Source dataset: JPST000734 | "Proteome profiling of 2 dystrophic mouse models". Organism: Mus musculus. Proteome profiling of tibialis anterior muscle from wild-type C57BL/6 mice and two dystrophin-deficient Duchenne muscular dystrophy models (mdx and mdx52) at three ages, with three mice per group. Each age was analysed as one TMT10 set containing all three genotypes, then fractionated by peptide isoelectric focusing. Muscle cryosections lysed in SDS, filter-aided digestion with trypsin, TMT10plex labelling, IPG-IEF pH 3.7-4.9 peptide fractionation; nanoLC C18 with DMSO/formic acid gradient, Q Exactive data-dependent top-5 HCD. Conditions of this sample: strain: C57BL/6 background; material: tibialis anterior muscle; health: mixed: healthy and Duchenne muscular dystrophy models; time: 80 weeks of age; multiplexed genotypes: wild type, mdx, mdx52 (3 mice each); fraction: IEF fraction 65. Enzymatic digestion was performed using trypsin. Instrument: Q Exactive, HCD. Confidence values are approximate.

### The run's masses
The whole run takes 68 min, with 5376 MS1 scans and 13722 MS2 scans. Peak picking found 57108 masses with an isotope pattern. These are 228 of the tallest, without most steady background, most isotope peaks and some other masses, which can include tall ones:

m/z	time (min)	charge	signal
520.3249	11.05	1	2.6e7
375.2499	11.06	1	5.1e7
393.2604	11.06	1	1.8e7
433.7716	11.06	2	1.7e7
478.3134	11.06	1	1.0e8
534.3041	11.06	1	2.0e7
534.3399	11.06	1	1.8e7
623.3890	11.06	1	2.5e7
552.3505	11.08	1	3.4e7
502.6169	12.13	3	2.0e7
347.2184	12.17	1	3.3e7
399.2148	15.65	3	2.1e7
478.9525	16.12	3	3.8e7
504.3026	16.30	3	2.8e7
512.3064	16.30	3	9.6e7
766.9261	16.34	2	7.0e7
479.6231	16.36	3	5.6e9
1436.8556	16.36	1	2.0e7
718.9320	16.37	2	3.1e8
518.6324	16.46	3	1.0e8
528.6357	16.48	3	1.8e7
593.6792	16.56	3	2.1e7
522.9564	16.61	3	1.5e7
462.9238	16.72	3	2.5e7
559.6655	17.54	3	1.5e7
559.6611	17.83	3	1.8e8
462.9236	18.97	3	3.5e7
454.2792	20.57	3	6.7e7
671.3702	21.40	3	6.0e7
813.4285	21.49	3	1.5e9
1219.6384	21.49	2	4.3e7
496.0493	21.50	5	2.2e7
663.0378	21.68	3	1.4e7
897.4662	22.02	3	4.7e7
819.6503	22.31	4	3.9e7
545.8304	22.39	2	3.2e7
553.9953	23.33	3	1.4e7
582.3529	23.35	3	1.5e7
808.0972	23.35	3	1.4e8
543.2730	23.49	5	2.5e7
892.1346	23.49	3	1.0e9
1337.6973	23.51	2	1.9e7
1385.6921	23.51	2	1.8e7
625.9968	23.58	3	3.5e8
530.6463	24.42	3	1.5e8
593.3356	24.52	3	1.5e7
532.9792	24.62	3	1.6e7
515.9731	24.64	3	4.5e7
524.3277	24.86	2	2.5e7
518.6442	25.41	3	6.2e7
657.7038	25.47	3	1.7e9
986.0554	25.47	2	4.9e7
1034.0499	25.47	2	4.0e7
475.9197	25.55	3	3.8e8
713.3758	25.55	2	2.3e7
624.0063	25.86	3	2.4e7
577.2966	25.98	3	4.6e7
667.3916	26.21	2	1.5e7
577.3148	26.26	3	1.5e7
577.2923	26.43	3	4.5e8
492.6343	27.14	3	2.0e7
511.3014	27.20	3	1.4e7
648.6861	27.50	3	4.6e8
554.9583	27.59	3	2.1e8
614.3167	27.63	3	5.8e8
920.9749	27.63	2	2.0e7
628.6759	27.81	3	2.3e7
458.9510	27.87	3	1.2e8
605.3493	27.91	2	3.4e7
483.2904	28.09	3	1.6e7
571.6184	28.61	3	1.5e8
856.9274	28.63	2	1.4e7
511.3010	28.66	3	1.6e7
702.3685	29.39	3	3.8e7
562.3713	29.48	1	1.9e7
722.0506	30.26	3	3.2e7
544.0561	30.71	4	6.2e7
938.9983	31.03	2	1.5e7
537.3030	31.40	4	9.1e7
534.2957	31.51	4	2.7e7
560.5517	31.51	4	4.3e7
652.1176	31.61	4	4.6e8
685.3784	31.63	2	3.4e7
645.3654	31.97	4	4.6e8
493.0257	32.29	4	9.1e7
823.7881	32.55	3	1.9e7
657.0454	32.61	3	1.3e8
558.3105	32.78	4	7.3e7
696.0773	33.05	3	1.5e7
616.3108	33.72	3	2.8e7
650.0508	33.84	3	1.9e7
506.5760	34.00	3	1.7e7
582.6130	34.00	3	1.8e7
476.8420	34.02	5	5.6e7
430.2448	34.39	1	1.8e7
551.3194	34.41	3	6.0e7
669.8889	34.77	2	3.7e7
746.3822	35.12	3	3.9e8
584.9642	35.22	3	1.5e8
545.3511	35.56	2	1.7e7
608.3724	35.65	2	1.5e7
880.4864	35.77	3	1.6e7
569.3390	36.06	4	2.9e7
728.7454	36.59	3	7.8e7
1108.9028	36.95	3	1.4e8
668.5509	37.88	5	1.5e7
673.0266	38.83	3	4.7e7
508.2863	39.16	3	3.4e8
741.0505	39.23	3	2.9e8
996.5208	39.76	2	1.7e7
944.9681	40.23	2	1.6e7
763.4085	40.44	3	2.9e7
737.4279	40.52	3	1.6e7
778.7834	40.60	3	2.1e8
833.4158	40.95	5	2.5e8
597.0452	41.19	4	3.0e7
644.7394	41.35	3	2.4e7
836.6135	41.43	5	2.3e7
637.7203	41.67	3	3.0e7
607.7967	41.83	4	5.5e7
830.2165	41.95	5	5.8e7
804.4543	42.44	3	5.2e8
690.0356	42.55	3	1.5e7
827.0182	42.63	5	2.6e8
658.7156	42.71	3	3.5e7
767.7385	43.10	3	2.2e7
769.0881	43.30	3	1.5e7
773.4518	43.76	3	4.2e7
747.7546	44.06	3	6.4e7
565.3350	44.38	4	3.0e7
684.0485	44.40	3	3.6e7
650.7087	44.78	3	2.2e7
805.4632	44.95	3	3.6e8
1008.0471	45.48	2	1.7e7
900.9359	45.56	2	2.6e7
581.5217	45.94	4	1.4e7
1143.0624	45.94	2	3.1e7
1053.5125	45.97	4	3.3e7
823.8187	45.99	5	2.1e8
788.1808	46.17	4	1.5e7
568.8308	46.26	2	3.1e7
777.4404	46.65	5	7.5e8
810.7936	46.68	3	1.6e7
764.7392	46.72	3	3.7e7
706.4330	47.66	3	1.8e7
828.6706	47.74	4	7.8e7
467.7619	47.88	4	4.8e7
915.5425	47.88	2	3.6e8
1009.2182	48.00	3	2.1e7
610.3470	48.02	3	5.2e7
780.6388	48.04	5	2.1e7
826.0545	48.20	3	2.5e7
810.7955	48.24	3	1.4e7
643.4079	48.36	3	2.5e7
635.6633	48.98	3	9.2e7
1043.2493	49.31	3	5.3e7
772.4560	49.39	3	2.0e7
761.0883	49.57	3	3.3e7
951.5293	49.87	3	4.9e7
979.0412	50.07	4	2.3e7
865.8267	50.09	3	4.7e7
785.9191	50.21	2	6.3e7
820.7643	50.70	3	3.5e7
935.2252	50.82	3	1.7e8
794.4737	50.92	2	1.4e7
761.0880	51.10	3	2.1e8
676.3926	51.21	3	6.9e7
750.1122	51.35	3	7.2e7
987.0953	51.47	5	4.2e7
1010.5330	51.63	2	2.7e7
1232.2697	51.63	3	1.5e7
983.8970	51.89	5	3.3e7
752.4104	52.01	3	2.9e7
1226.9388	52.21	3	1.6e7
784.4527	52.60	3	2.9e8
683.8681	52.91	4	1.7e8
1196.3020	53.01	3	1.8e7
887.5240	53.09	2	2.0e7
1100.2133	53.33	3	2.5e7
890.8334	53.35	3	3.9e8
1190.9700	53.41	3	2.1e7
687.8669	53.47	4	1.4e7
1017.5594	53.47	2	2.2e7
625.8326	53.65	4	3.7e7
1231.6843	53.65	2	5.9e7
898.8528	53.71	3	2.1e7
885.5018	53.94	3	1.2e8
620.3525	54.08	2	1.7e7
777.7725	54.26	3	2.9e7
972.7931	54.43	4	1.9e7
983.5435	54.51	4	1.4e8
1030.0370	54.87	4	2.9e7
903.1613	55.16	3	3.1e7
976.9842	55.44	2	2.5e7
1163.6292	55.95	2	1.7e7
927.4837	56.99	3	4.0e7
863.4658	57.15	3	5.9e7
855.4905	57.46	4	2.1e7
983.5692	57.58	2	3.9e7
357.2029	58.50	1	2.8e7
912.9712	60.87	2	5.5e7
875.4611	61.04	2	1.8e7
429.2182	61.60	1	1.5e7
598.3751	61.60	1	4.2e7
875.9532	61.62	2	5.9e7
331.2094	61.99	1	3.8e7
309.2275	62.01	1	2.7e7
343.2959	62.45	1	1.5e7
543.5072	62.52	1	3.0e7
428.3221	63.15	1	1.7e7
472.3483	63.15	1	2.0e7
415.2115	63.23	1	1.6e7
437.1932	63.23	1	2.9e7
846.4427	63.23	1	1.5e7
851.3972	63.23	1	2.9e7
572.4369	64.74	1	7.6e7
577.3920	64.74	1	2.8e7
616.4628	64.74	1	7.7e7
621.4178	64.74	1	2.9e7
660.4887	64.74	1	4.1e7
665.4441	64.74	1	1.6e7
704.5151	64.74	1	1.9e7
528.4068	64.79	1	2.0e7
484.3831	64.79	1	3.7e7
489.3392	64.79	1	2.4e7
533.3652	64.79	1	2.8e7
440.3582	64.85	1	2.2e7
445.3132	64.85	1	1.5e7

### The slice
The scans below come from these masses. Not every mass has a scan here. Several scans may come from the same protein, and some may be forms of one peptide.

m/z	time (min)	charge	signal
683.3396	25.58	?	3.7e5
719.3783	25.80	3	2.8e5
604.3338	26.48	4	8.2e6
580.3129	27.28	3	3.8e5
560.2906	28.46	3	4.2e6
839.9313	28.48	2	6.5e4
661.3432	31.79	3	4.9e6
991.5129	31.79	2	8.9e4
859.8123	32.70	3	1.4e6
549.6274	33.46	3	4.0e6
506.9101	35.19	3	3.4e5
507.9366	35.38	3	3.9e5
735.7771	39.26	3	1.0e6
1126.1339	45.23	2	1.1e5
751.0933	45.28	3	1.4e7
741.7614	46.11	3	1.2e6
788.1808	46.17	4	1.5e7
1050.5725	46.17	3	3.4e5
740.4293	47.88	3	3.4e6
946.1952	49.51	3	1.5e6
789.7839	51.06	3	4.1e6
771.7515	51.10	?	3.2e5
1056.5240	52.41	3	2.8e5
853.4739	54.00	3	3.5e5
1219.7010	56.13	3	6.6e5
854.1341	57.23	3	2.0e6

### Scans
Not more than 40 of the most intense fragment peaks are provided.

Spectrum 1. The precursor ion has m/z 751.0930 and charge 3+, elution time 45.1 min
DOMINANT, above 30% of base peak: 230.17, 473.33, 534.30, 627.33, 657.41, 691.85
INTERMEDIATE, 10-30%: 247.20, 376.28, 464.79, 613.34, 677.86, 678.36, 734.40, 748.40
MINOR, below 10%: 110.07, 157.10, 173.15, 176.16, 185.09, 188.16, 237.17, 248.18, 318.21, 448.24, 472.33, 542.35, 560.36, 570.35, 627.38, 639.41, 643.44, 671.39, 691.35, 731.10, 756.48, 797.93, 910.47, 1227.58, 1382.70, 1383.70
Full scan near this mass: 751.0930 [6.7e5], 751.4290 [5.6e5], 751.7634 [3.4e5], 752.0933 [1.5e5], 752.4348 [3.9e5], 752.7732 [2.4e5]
Peak identities:
y1 +K(+229.16): 376.28
y2 +P: 473.33
y2^2: 237.17
y3 +S: 560.36
y4 +P: 657.41
y5 +V: 756.48
b1 +(+229.16)-W(+31.99): 448.24
b4^2 +FK(+229.16)D: 534.30
b6^2 +GE: 627.33
b7 +E: 1382.70
b7^2: 691.85
b8^2 +I: 748.40
b9^2 +V: 797.93
y3-H2O: 542.35
y4-H2O: 639.41
internal-PS-CO: 157.10
internal-PS: 185.09
whole tag: 230.17
b7+i: 1383.70
Suggested sequence: (+229.16)-W(+31.99)FK(+229.16)DGEEIVPSPK(+229.16), highly likely, 90%
From: Titin (Ttn, A2ASS6)

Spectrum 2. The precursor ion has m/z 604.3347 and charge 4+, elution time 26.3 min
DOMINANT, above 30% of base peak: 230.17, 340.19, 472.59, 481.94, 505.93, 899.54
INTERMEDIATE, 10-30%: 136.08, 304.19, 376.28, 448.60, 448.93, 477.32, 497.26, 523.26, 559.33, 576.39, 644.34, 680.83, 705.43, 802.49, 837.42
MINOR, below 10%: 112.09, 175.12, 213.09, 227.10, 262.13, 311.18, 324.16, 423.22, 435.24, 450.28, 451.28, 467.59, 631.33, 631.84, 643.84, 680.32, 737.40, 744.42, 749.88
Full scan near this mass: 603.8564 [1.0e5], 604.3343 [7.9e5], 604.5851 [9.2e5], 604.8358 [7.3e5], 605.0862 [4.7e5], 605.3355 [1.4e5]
Peak identities:
y1 +K(+229.16): 376.28
y2 +T: 477.32
y3 +V: 576.39
y4 +E: 705.43
y5 +P: 802.49
y6 +P: 899.54
y6^2: 450.28
b2 +(+229.16)-TK(+100.02): 559.33
b4 +YD: 837.42
b5^2 +R: 497.26
b8^3 +PGR: 435.24
b9^3 +P: 467.59
b10^3 +D: 505.93
b8-NH3^2: 643.84
b10-NH3^2: 749.88
internal-PD: 213.09
internal-PE: 227.10
internal-RPG: 311.18
internal-PPE: 324.16
internal-PPEV: 423.22
internal-PGRPD: 523.26
imm(R-NH3): 112.09
imm(Y): 136.08
whole tag: 230.17
b8-NH3^2+i: 644.34
Suggested sequence: (+229.16)-TK(+100.02)YDRPGRPDPPEVTK(+229.16), highly likely, 85%
From: Titin (Ttn, A2ASS6)

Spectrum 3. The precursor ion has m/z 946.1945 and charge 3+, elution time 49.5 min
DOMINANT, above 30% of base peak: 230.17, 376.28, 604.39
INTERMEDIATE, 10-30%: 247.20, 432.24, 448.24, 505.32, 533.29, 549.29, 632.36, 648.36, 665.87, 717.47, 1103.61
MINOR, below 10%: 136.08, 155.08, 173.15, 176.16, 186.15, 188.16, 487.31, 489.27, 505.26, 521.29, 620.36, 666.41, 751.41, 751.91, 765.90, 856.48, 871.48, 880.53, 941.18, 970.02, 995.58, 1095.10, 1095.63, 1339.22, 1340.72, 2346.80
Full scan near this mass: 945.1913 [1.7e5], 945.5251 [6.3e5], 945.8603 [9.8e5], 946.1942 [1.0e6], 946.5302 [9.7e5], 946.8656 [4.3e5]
Peak identities:
y1 +K(+229.16): 376.28
y2 +E: 505.32
y3 +V: 604.39
y4 +I: 717.47
y5 +Y: 880.53
y7 +TN: 1095.63
b1 +(+229.16)-W(+15.99): 432.24
b2 +T: 533.29
b3 +V: 632.36
b7^2: 665.87
b12^2: 871.48
y2-H2O: 487.31
b14-H2O^2: 970.02
imm(Y): 136.08
whole tag: 230.17
Suggested sequence: (+229.16)-W(+15.99)TVPEK(+229.16)DGGSPITNYIVEK(+229.16), highly likely, 90%
From: Titin (Ttn, A2ASS6)

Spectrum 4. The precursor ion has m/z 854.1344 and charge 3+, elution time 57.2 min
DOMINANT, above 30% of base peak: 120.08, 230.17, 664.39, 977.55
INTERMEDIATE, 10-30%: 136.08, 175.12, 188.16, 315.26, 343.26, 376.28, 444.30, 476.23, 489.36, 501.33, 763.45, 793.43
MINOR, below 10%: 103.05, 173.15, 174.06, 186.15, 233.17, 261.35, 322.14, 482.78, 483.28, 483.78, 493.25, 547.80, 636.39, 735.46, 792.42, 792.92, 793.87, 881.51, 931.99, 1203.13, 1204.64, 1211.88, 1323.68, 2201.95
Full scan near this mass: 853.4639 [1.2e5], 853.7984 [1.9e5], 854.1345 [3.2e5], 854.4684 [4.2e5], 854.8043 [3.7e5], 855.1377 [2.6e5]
Peak identities:
y1 +R: 175.12
y3 +W(+3.99)Q: 493.25
y5^2 +NK(+229.16): 482.78
y8 +TEE: 1323.68
y10^2 +FL: 792.42
b1 +(+229.16)-I: 343.26
b2 +T: 444.30
b3 +G: 501.33
b4 +Y: 664.39
b5 +V: 763.45
b7 +VD: 977.55
y3-NH3: 476.23
y7-H2O: 1204.64
a1: 315.26
a4: 636.39
a5: 735.46
internal-TGY: 322.14
imm(F): 120.08
imm(Y): 136.08
whole tag: 230.17
y5^2+i: 483.28
y5^2+2i: 483.78
y10^2+i: 792.92
Suggested sequence: (+229.16)-ITGYVVDFLTEENK(+229.16)W(+3.99)QR, highly likely, 90%
From: Titin (Ttn, A2ASS6)

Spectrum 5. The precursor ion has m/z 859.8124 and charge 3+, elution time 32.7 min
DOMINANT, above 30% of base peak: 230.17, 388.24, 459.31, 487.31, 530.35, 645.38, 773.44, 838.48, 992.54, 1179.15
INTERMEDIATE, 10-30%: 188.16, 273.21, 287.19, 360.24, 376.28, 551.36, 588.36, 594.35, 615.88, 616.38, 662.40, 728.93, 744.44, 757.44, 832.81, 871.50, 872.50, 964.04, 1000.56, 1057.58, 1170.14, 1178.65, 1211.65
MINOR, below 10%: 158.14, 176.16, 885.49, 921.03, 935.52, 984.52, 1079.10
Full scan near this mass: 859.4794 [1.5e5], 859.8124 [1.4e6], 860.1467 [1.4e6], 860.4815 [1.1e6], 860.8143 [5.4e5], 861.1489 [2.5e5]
Peak identities:
y1 +K(+229.16): 376.28
y3 +AM(+15.99): 594.35
b1 +(+229.16)-G: 287.19
b2 +T: 388.24
b3 +V: 487.31
b4 +T: 588.36
b5 +G: 645.38
b6 +Q: 773.44
b7 +V: 872.50
b8 +Q: 1000.56
b9 +G: 1057.58
b13^2: 885.49
b15^2 +VD: 992.54
y3-CH4SO: 530.35
y5-CH4SO: 744.44
a2: 360.24
a3: 459.31
precursor-CH4SO^3: 838.48
whole tag: 230.17
Suggested sequence: (+229.16)-GTVTGQVQGPEEK(+229.16)VDAM(+15.99)K(+229.16), almost certain, 99%
From: Acylphosphatase-2 (Acyp2, P56375)

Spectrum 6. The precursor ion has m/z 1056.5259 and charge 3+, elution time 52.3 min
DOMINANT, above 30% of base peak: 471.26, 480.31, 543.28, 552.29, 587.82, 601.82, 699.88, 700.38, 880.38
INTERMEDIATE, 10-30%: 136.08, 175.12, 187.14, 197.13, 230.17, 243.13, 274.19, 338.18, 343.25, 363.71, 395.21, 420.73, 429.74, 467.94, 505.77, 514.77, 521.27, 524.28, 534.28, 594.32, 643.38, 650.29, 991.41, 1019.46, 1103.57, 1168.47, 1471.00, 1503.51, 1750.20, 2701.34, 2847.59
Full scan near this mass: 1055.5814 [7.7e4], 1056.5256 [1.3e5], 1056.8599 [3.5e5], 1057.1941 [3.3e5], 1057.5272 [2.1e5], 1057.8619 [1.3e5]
Peak identities:
y1 +R: 175.12
y2 +Y: 338.18
y6: 650.29
y8 +TE: 880.38
y10 +C(+57.02)Q: 1168.47
b1 +(+229.16)-I: 343.25
b2 +H: 480.31
b3 +Y: 643.38
b5^2 +TN: 429.74
b8 +TSG: 1103.57
b8^2: 552.29
b9^2 +V: 601.82
y9-NH3: 991.41
b4-H2O^2: 363.71
b5-H2O^2: 420.73
b6-H2O^2: 471.26
b7-H2O^2: 514.77
b8-H2O^2: 543.28
b11-H2O^2: 699.88
b11-NH3^2: 700.38
internal-LE: 243.13
imm(Y): 136.08
whole tag: 230.17
Suggested sequence: (+229.16)-IHYTNTSGVLTLEILDC(+57.02)QTED(-18.01)GGTYR, less likely, 30%; or (+229.16)-IHYTNTSGVLTLEILDC(+57.02)QTEDGGT(-18.01)YR, less likely, 5%
Positional isomers that this scan does not fully resolve.
From: Titin (Ttn, A2ASS6), if the peptide is right

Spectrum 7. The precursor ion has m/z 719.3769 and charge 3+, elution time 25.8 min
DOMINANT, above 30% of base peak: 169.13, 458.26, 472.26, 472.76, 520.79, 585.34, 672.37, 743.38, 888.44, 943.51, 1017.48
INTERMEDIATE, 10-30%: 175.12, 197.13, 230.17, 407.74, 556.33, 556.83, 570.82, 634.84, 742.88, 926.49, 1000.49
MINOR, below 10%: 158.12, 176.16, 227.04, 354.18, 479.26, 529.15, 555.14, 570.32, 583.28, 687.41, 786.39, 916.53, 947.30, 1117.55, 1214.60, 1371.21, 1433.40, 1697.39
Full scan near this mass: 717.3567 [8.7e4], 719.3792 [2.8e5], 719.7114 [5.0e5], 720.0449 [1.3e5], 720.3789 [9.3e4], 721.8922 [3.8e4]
Peak identities:
y1 +R: 175.12
y5: 585.34
y6 +S: 672.37
y8 +TD: 888.44
y9 +E: 1017.48
b6^2: 407.74
b7 +E: 943.51
b7^2: 472.26
b8^2 +P: 520.79
b9^2 +V: 570.32
b10^2 +E: 634.84
b12^2 +TD: 742.88
b13^2 +S: 786.39
b7-NH3: 926.49
internal-PV-CO: 169.13
internal-PV: 197.13
whole tag: 230.17
b9^2+i: 570.82
b12^2+i: 743.38
Suggested sequence: (+229.16)-NRVGTGEPVETDSPVE(+14.02)AR, less likely, 35%
From: Titin (Ttn, A2ASS6), if the peptide is right

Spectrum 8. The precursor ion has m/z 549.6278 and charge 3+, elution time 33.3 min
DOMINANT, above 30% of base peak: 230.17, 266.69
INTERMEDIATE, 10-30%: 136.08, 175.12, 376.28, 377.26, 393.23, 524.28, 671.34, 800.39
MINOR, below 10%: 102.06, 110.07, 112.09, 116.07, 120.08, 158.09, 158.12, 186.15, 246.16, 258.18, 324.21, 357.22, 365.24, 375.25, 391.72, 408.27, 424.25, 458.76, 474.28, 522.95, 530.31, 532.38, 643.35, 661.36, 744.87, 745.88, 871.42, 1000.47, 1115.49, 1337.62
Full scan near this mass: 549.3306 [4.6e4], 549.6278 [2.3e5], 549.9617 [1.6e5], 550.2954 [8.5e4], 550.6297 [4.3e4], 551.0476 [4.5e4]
Peak identities:
y1 +R: 175.12
y2 +K(+229.16): 532.38
y2^2: 266.69
y3^2 +D: 324.21
y5^2 +AE: 424.25
b1 +(+229.16)-Y: 393.23
b2 +M: 524.28
b3 +F: 671.34
b4 +E: 800.39
b5 +A: 871.42
b6 +E: 1000.47
b7 +D: 1115.49
y1-NH3: 158.09
y2-NH3^2: 258.18
a1: 365.24
a3: 643.35
imm(E): 102.06
imm(R-NH3): 112.09
imm(F): 120.08
imm(Y): 136.08
whole tag: 230.17
Suggested sequence: (+229.16)-YMFEAEDK(+229.16)R, almost certain, 99%
From: Titin (Ttn, A2ASS6)

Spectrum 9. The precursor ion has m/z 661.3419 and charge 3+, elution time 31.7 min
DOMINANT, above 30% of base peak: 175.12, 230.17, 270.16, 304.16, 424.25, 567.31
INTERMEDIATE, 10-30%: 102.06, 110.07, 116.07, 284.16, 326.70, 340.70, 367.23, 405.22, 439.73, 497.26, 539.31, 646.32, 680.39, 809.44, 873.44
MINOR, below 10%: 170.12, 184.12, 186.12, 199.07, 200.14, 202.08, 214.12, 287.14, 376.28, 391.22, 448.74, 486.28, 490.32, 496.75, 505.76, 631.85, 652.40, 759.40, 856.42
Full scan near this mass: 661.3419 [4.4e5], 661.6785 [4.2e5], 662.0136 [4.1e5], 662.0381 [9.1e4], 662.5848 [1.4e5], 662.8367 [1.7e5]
Peak identities:
y1 +R: 175.12
y2 +E: 304.16
y5 +QVD: 646.32
y6 +L: 759.40
y7 +N: 873.44
b1 +(+229.16)-H: 367.23
b1^2: 184.12
b2 +G: 424.25
b3 +E(+14.02): 567.31
b3^2: 284.16
b4 +I: 680.39
b4^2: 340.70
b5 +E: 809.44
b5^2: 405.22
b6^2 +S: 448.74
b7^2 +N: 505.76
y2-NH3: 287.14
y7-NH3: 856.42
b6-H2O^2: 439.73
b7-H2O^2: 496.75
a3: 539.31
a4: 652.40
internal-NV-CO: 186.12
internal-SN: 202.08
internal-NV: 214.12
imm(E): 102.06
imm(H): 110.07
whole tag: 230.17
Suggested sequence: (+229.16)-HGE(+14.02)IESNVNLQVDER, highly likely, 90%
From: Titin (Ttn, A2ASS6)

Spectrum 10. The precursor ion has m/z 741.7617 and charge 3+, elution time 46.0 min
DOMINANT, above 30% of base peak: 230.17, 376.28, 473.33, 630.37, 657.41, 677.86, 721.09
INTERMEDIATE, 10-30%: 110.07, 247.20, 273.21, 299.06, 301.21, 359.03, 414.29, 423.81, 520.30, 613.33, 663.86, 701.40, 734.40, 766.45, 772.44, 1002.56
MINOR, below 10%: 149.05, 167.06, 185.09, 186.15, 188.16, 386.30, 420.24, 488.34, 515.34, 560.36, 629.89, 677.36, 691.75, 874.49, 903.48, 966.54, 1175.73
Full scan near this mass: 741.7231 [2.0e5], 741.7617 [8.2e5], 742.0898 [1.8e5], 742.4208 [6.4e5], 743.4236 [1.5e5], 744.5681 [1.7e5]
Relative to scan 1, this peptide measures about 27.99 Da lighter. Recurring here: scan 1's y1, y2, y3 and y4. Shifted by that mass, divided by the ion's charge: that scan's b1 to 420.24, b4^2 to 520.30, b6^2 to 613.33, b7^2 to 677.86, b8^2 to 734.40.
Peak identities:
y1 +K(+229.16): 376.28
y2 +P: 473.33
y3 +S: 560.36
y4 +P: 657.41
b1 +(+229.16)-W(+3.99): 420.24
b4^2 +FK(+229.16)D: 520.30
b6^2 +GE: 613.33
b7^2 +E: 677.86
b8^2 +I: 734.40
whole tag: 230.17
Suggested sequence: (+229.16)-W(+3.99)FK(+229.16)DGEEIVPSPK(+229.16), highly likely, 90%
From: Titin (Ttn, A2ASS6)

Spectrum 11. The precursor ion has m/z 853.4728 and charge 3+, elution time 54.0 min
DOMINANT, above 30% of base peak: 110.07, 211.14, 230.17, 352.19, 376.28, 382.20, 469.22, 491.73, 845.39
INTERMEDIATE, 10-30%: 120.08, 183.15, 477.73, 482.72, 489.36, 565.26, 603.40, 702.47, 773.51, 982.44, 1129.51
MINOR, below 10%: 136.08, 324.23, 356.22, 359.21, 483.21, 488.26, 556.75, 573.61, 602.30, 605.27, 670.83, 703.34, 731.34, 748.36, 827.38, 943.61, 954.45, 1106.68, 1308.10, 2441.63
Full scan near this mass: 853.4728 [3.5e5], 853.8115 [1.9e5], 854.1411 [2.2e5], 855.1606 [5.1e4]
Peak identities:
y1 +K(+229.16): 376.28
y2 +I: 489.36
y3 +N: 603.40
y4 +V: 702.47
y5 +A: 773.51
y7 +GI: 943.61
y8 +Y: 1106.68
b1 +(+229.16)-E: 359.21
b2 +E: 488.26
b3 +N: 602.30
b4 +E: 731.34
b5 +N: 845.39
b6 +H: 982.44
b6^2: 491.73
b7 +F: 1129.51
b7^2: 565.26
b5-H2O: 827.38
b6-H2O^2: 482.72
b6-NH3^2: 483.21
b7-NH3^2: 556.75
b8-NH3^2: 605.27
a4: 703.34
a6: 954.45
internal-PI-CO: 183.15
internal-PI: 211.14
internal-PII: 324.23
imm(H): 110.07
imm(F): 120.08
imm(Y): 136.08
whole tag: 230.17
Suggested sequence: (+229.16)-EENENHFPIIYGIAVNIK(+229.16), almost certain, 99%
From: Protein N-terminal asparagine amidohydrolase (Ntan1, Q64311)

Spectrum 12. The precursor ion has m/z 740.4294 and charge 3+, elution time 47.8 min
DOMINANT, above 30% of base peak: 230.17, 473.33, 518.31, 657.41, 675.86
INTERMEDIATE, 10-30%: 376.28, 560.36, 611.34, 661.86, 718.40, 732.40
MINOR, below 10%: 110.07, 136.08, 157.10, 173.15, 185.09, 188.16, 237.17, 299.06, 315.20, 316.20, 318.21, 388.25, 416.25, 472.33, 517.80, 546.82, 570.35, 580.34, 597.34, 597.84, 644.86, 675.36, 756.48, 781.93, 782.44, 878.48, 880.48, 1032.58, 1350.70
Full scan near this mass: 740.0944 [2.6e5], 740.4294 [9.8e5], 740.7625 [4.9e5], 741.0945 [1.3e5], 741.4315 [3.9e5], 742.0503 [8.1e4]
Against scan 10, this peptide measures about 4.00 Da lighter. The peaks in common include that scan's y1, y2, y3 and y4. Shifted by that mass, divided by the ion's charge: scan 10's b1 to 416.25, b4^2 to 518.31, b6^2 to 611.34, b7^2 to 675.86, b8^2 to 732.40.
Peak identities:
y1 +K(+229.16): 376.28
y2 +P: 473.33
y2^2: 237.17
y3 +S: 560.36
y4 +P: 657.41
y5 +V: 756.48
b1 +(+229.16)-W: 416.25
b4^2 +FK(+229.16)D: 518.31
b5^2 +G: 546.82
b6^2 +E: 611.34
b7 +E: 1350.70
b7^2: 675.86
b8^2 +I: 732.40
b9^2 +V: 781.93
a1: 388.25
internal-PS-CO: 157.10
internal-PS: 185.09
whole tag: 230.17
b9^2+i: 782.44
Suggested sequence: (+229.16)-WFK(+229.16)DGEEIVPSPK(+229.16), almost certain, 99%
From: Titin (Ttn, A2ASS6)

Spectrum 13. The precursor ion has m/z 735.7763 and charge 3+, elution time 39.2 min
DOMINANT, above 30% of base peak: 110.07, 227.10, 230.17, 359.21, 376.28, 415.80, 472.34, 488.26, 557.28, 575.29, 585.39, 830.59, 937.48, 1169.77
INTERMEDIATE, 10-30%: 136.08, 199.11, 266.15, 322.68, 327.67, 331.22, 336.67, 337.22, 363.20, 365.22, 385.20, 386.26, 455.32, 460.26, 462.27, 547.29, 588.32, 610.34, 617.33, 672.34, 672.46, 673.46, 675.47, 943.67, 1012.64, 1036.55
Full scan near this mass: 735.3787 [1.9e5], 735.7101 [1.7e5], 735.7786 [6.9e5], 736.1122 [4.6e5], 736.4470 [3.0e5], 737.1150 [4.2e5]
Peak identities:
y1 +K(+229.16): 376.28
y3 +PK(+229.16): 830.59
y3^2: 415.80
y4 +I: 943.67
y4^2: 472.34
y6 +PE: 1169.77
y6^2: 585.39
b1 +(+229.16)-E: 359.21
b2 +E: 488.26
b3 +S: 575.29
b4 +P: 672.34
b7 +PPA: 937.48
b8 +V: 1036.55
b3-H2O: 557.28
a1: 331.22
a2: 460.26
a3: 547.29
internal-PE-CO: 199.11
internal-PE: 227.10
internal-PPA: 266.15
internal-PPPA: 363.20
internal-PPAV: 365.22
internal-PK(+229.16): 455.32
internal-PPPAV: 462.27
whole tag: 230.17
Suggested sequence: (+229.16)-EESPPPAVPEIPK(+229.16)K(+229.16), almost certain, 99%
From: Titin (Ttn, A2ASS6)

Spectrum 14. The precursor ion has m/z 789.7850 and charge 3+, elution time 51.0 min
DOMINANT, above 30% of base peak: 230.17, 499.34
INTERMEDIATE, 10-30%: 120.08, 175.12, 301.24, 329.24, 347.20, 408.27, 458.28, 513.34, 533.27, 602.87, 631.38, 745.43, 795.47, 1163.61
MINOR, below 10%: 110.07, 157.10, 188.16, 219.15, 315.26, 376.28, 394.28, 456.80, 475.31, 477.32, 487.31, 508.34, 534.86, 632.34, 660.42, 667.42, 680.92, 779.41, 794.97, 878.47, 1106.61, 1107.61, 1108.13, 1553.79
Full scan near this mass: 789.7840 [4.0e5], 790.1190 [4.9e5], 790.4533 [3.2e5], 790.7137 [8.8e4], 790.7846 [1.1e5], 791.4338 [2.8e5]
Peak identities: none made
Suggested sequence: no peptide assigned

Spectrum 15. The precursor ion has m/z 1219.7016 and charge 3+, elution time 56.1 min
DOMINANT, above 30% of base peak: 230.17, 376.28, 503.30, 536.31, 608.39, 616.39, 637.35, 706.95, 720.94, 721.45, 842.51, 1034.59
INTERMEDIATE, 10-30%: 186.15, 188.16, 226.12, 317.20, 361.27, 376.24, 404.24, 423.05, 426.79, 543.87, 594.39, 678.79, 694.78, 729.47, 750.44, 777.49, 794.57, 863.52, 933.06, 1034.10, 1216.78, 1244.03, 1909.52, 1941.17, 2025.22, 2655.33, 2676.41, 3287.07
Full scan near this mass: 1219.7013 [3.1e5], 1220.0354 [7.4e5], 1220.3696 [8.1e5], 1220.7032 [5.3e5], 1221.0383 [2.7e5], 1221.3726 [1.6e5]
Peak identities:
y1 +K(+229.16): 376.28
y2 +C(+57.02): 536.31
y3 +T: 637.35
y4 +I: 750.44
y5 +L: 863.52
b1 +(+229.16)-S: 317.20
b2 +S: 404.24
b3 +V: 503.30
b4 +I: 616.39
b5 +I: 729.47
b6^2 +K(+229.16): 543.87
b7^2 +E: 608.39
b9^2 +PQ: 720.94
b10^2 +I: 777.49
b15^2: 1034.10
a2: 376.24
internal-PQ: 226.12
whole tag: 230.17
Suggested sequence: (+229.16)-SSVIIK(+229.16)EPQIEPTADLTGITNQLITC(+57.02)K(+229.16), almost certain, 99%
From: Titin (Ttn, A2ASS6)

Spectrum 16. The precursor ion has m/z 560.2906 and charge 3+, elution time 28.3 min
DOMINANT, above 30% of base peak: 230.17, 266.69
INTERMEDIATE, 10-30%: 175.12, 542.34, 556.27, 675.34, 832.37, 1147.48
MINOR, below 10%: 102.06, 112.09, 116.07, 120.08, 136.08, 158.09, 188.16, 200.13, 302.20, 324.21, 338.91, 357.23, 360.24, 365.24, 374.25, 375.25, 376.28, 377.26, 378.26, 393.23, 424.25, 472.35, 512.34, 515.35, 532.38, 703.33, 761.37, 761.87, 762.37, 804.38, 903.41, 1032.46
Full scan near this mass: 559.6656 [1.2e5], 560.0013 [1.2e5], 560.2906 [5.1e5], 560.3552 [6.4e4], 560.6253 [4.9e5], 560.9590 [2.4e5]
Relative to scan 8, this peptide measures about 31.99 Da heavier. Shared peaks include that scan's b1, y1, y2, y2^2, y3^2 and y5^2. Moved by the same mass: scan 8's b2 to 556.27, b3 to 703.33, b4 to 832.37, b5 to 903.41, b6 to 1032.46.
Peak identities:
y1 +R: 175.12
y2 +K(+229.16): 532.38
y2^2: 266.69
y3^2 +D: 324.21
y5^2 +AE: 424.25
b1 +(+229.16)-Y: 393.23
b2 +M(+31.99): 556.27
b3 +F: 703.33
b4 +E: 832.37
b5 +A: 903.41
b6 +E: 1032.46
b7 +D: 1147.48
y1-NH3: 158.09
y2-NH3: 515.35
a1: 365.24
a3: 675.34
a4: 804.38
imm(E): 102.06
imm(R-NH3): 112.09
imm(F): 120.08
imm(Y): 136.08
whole tag: 230.17
Suggested sequence: (+229.16)-YM(+31.99)FEAEDK(+229.16)R, highly likely, 90%
From: Titin (Ttn, A2ASS6)

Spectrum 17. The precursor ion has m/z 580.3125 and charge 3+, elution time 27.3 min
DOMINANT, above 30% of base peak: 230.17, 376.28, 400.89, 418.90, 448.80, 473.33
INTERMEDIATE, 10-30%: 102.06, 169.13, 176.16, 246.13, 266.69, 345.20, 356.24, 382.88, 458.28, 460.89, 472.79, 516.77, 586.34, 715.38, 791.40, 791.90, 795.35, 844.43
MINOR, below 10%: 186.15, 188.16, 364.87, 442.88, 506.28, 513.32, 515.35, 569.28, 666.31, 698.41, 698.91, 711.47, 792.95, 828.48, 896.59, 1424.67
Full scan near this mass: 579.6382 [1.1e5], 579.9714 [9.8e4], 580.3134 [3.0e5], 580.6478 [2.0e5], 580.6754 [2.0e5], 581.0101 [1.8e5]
Peak identities:
y1 +K(+229.16): 376.28
y2 +P: 473.33
y6^2: 472.79
b2 +(+229.16)-FE: 506.28
b3 +C(+57.02): 666.31
b4 +E: 795.35
b7^2 +VSR: 569.28
y5-NH3: 828.48
imm(E): 102.06
whole tag: 230.17
Suggested sequence: (+229.16)-FEC(+57.02)EVSREPK(+229.16), almost certain, 99%
From: Titin (Ttn, A2ASS6)

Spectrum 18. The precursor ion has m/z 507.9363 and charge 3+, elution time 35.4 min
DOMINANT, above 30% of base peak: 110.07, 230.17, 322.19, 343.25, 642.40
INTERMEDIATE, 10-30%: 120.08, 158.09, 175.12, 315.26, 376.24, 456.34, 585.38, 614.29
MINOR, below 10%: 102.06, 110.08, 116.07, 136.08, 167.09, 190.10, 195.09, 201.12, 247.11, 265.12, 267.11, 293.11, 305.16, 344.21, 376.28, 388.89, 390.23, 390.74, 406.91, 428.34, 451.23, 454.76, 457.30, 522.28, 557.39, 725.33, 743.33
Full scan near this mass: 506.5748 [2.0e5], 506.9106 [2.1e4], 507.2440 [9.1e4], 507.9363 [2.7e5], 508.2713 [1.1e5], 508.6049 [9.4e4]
Peak identities:
y1 +R: 175.12
y2 +F: 322.19
y3 +Q(+0.98): 451.23
y4 +Y: 614.29
y5 +E: 743.33
b1 +(+229.16)-L: 343.25
b2 +I: 456.34
b3 +E: 585.38
b4 +G: 642.40
b5^2 +H: 390.23
b6^2 +E: 454.76
y1-NH3: 158.09
y2-NH3: 305.16
y5-H2O: 725.33
a1: 315.26
a2: 428.34
a3: 557.39
internal-GH-CO: 167.09
internal-GH: 195.09
internal-EY-CO: 265.12
internal-HE: 267.11
internal-EY: 293.11
imm(E): 102.06
imm(H): 110.07
imm(F): 120.08
imm(Y): 136.08
whole tag: 230.17
Suggested sequence: (+229.16)-LIEGHEYQ(+0.98)FR, almost certain, 99%
From: Titin (Ttn, A2ASS6)

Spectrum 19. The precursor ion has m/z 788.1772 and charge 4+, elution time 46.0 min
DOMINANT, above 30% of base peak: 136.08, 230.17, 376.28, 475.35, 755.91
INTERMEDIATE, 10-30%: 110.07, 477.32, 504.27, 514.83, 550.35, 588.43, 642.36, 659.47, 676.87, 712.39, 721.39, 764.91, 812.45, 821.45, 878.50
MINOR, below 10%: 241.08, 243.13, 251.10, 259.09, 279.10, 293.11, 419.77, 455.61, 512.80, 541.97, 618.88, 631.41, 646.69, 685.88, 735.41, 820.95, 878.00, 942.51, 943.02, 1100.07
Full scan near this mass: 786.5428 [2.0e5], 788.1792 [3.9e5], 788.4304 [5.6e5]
Peak identities:
y1 +K(+229.16): 376.28
y2 +V: 475.35
y3 +L: 588.43
y4 +A: 659.47
b3^2 +(+229.16)-NK(+229.16)H: 419.77
b5^2 +GE: 512.80
b8^2 +TSA: 642.36
b9^2 +S: 685.88
b10^2 +A: 721.39
b11^2 +S: 764.91
b12^2 +L: 821.45
b13^2 +L: 878.00
b14^2 +E: 942.51
b17^2 +EAD: 1100.07
b9-H2O^2: 676.87
b10-H2O^2: 712.39
b11-H2O^2: 755.91
b12-H2O^2: 812.45
internal-EE-H2O: 241.08
internal-LE: 243.13
internal-DY-CO: 251.10
internal-EE: 259.09
internal-DY: 279.10
internal-YE: 293.11
imm(H): 110.07
imm(Y): 136.08
whole tag: 230.17
b13^2+i: 878.50
b14^2+i: 943.02
Suggested sequence: (+229.16)-NK(+229.16)HGETSASASLLEEADYEALVK(+229.16), highly likely, 90%
From: Titin (Ttn, A2ASS6)

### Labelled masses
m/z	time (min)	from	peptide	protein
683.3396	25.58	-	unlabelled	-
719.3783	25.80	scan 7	(+229.16)-NRVGTGEPVETDSPVE(+14.02)AR (only a guess)	Ttn, if the peptide is right
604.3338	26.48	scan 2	(+229.16)-TK(+100.02)YDRPGRPDPPEVTK(+229.16)	Ttn
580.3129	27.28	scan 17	(+229.16)-FEC(+57.02)EVSREPK(+229.16)	Ttn
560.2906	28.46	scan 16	(+229.16)-YM(+31.99)FEAEDK(+229.16)R	Ttn
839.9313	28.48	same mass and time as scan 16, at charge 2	(+229.16)-YM(+31.99)FEAEDK(+229.16)R	Ttn
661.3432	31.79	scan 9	(+229.16)-HGE(+14.02)IESNVNLQVDER	Ttn
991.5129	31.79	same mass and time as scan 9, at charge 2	(+229.16)-HGE(+14.02)IESNVNLQVDER	Ttn
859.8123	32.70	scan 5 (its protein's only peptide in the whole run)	(+229.16)-GTVTGQVQGPEEK(+229.16)VDAM(+15.99)K(+229.16)	Acyp2 (rests on one peptide)
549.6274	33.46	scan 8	(+229.16)-YMFEAEDK(+229.16)R	Ttn
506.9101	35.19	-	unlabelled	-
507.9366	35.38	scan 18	(+229.16)-LIEGHEYQ(+0.98)FR	Ttn
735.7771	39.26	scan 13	(+229.16)-EESPPPAVPEIPK(+229.16)K(+229.16)	Ttn
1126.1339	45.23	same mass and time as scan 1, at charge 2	(+229.16)-W(+31.99)FK(+229.16)DGEEIVPSPK(+229.16)	Ttn
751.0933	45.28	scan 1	(+229.16)-W(+31.99)FK(+229.16)DGEEIVPSPK(+229.16)	Ttn
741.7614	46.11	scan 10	(+229.16)-W(+3.99)FK(+229.16)DGEEIVPSPK(+229.16)	Ttn
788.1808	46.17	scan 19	(+229.16)-NK(+229.16)HGETSASASLLEEADYEALVK(+229.16)	Ttn
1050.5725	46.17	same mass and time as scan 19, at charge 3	(+229.16)-NK(+229.16)HGETSASASLLEEADYEALVK(+229.16)	Ttn
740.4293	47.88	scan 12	(+229.16)-WFK(+229.16)DGEEIVPSPK(+229.16)	Ttn
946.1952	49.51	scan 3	(+229.16)-W(+15.99)TVPEK(+229.16)DGGSPITNYIVEK(+229.16)	Ttn
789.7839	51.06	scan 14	unlabelled	-
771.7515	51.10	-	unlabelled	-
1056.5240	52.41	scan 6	(+229.16)-IHYTNTSGVLTLEILDC(+57.02)QTED(-18.01)GGTYR (only a guess)	Ttn, if the peptide is right
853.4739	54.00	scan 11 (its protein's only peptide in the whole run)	(+229.16)-EENENHFPIIYGIAVNIK(+229.16)	Ntan1 (rests on one peptide)
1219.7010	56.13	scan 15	(+229.16)-SSVIIK(+229.16)EPQIEPTADLTGITNQLITC(+57.02)K(+229.16)	Ttn
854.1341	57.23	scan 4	(+229.16)-ITGYVVDFLTEENK(+229.16)W(+3.99)QR	Ttn

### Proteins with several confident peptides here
- Scans 1, 2, 3, 4, 8, 9, 10, 12, 13, 15, 16, 17, 18 and 19: 11 peptides of Titin (Ttn, A2ASS6). These scans cover residues 1162-1184, 9421-9435, 10279-10292, 13483-13495, 13648-13657, 13698-13706, 15893-15911, 20180-20195, 21241-21250, 21704-21720 and 30423-30449 of its 35213 residues. Scans 6 and 7 may belong here too.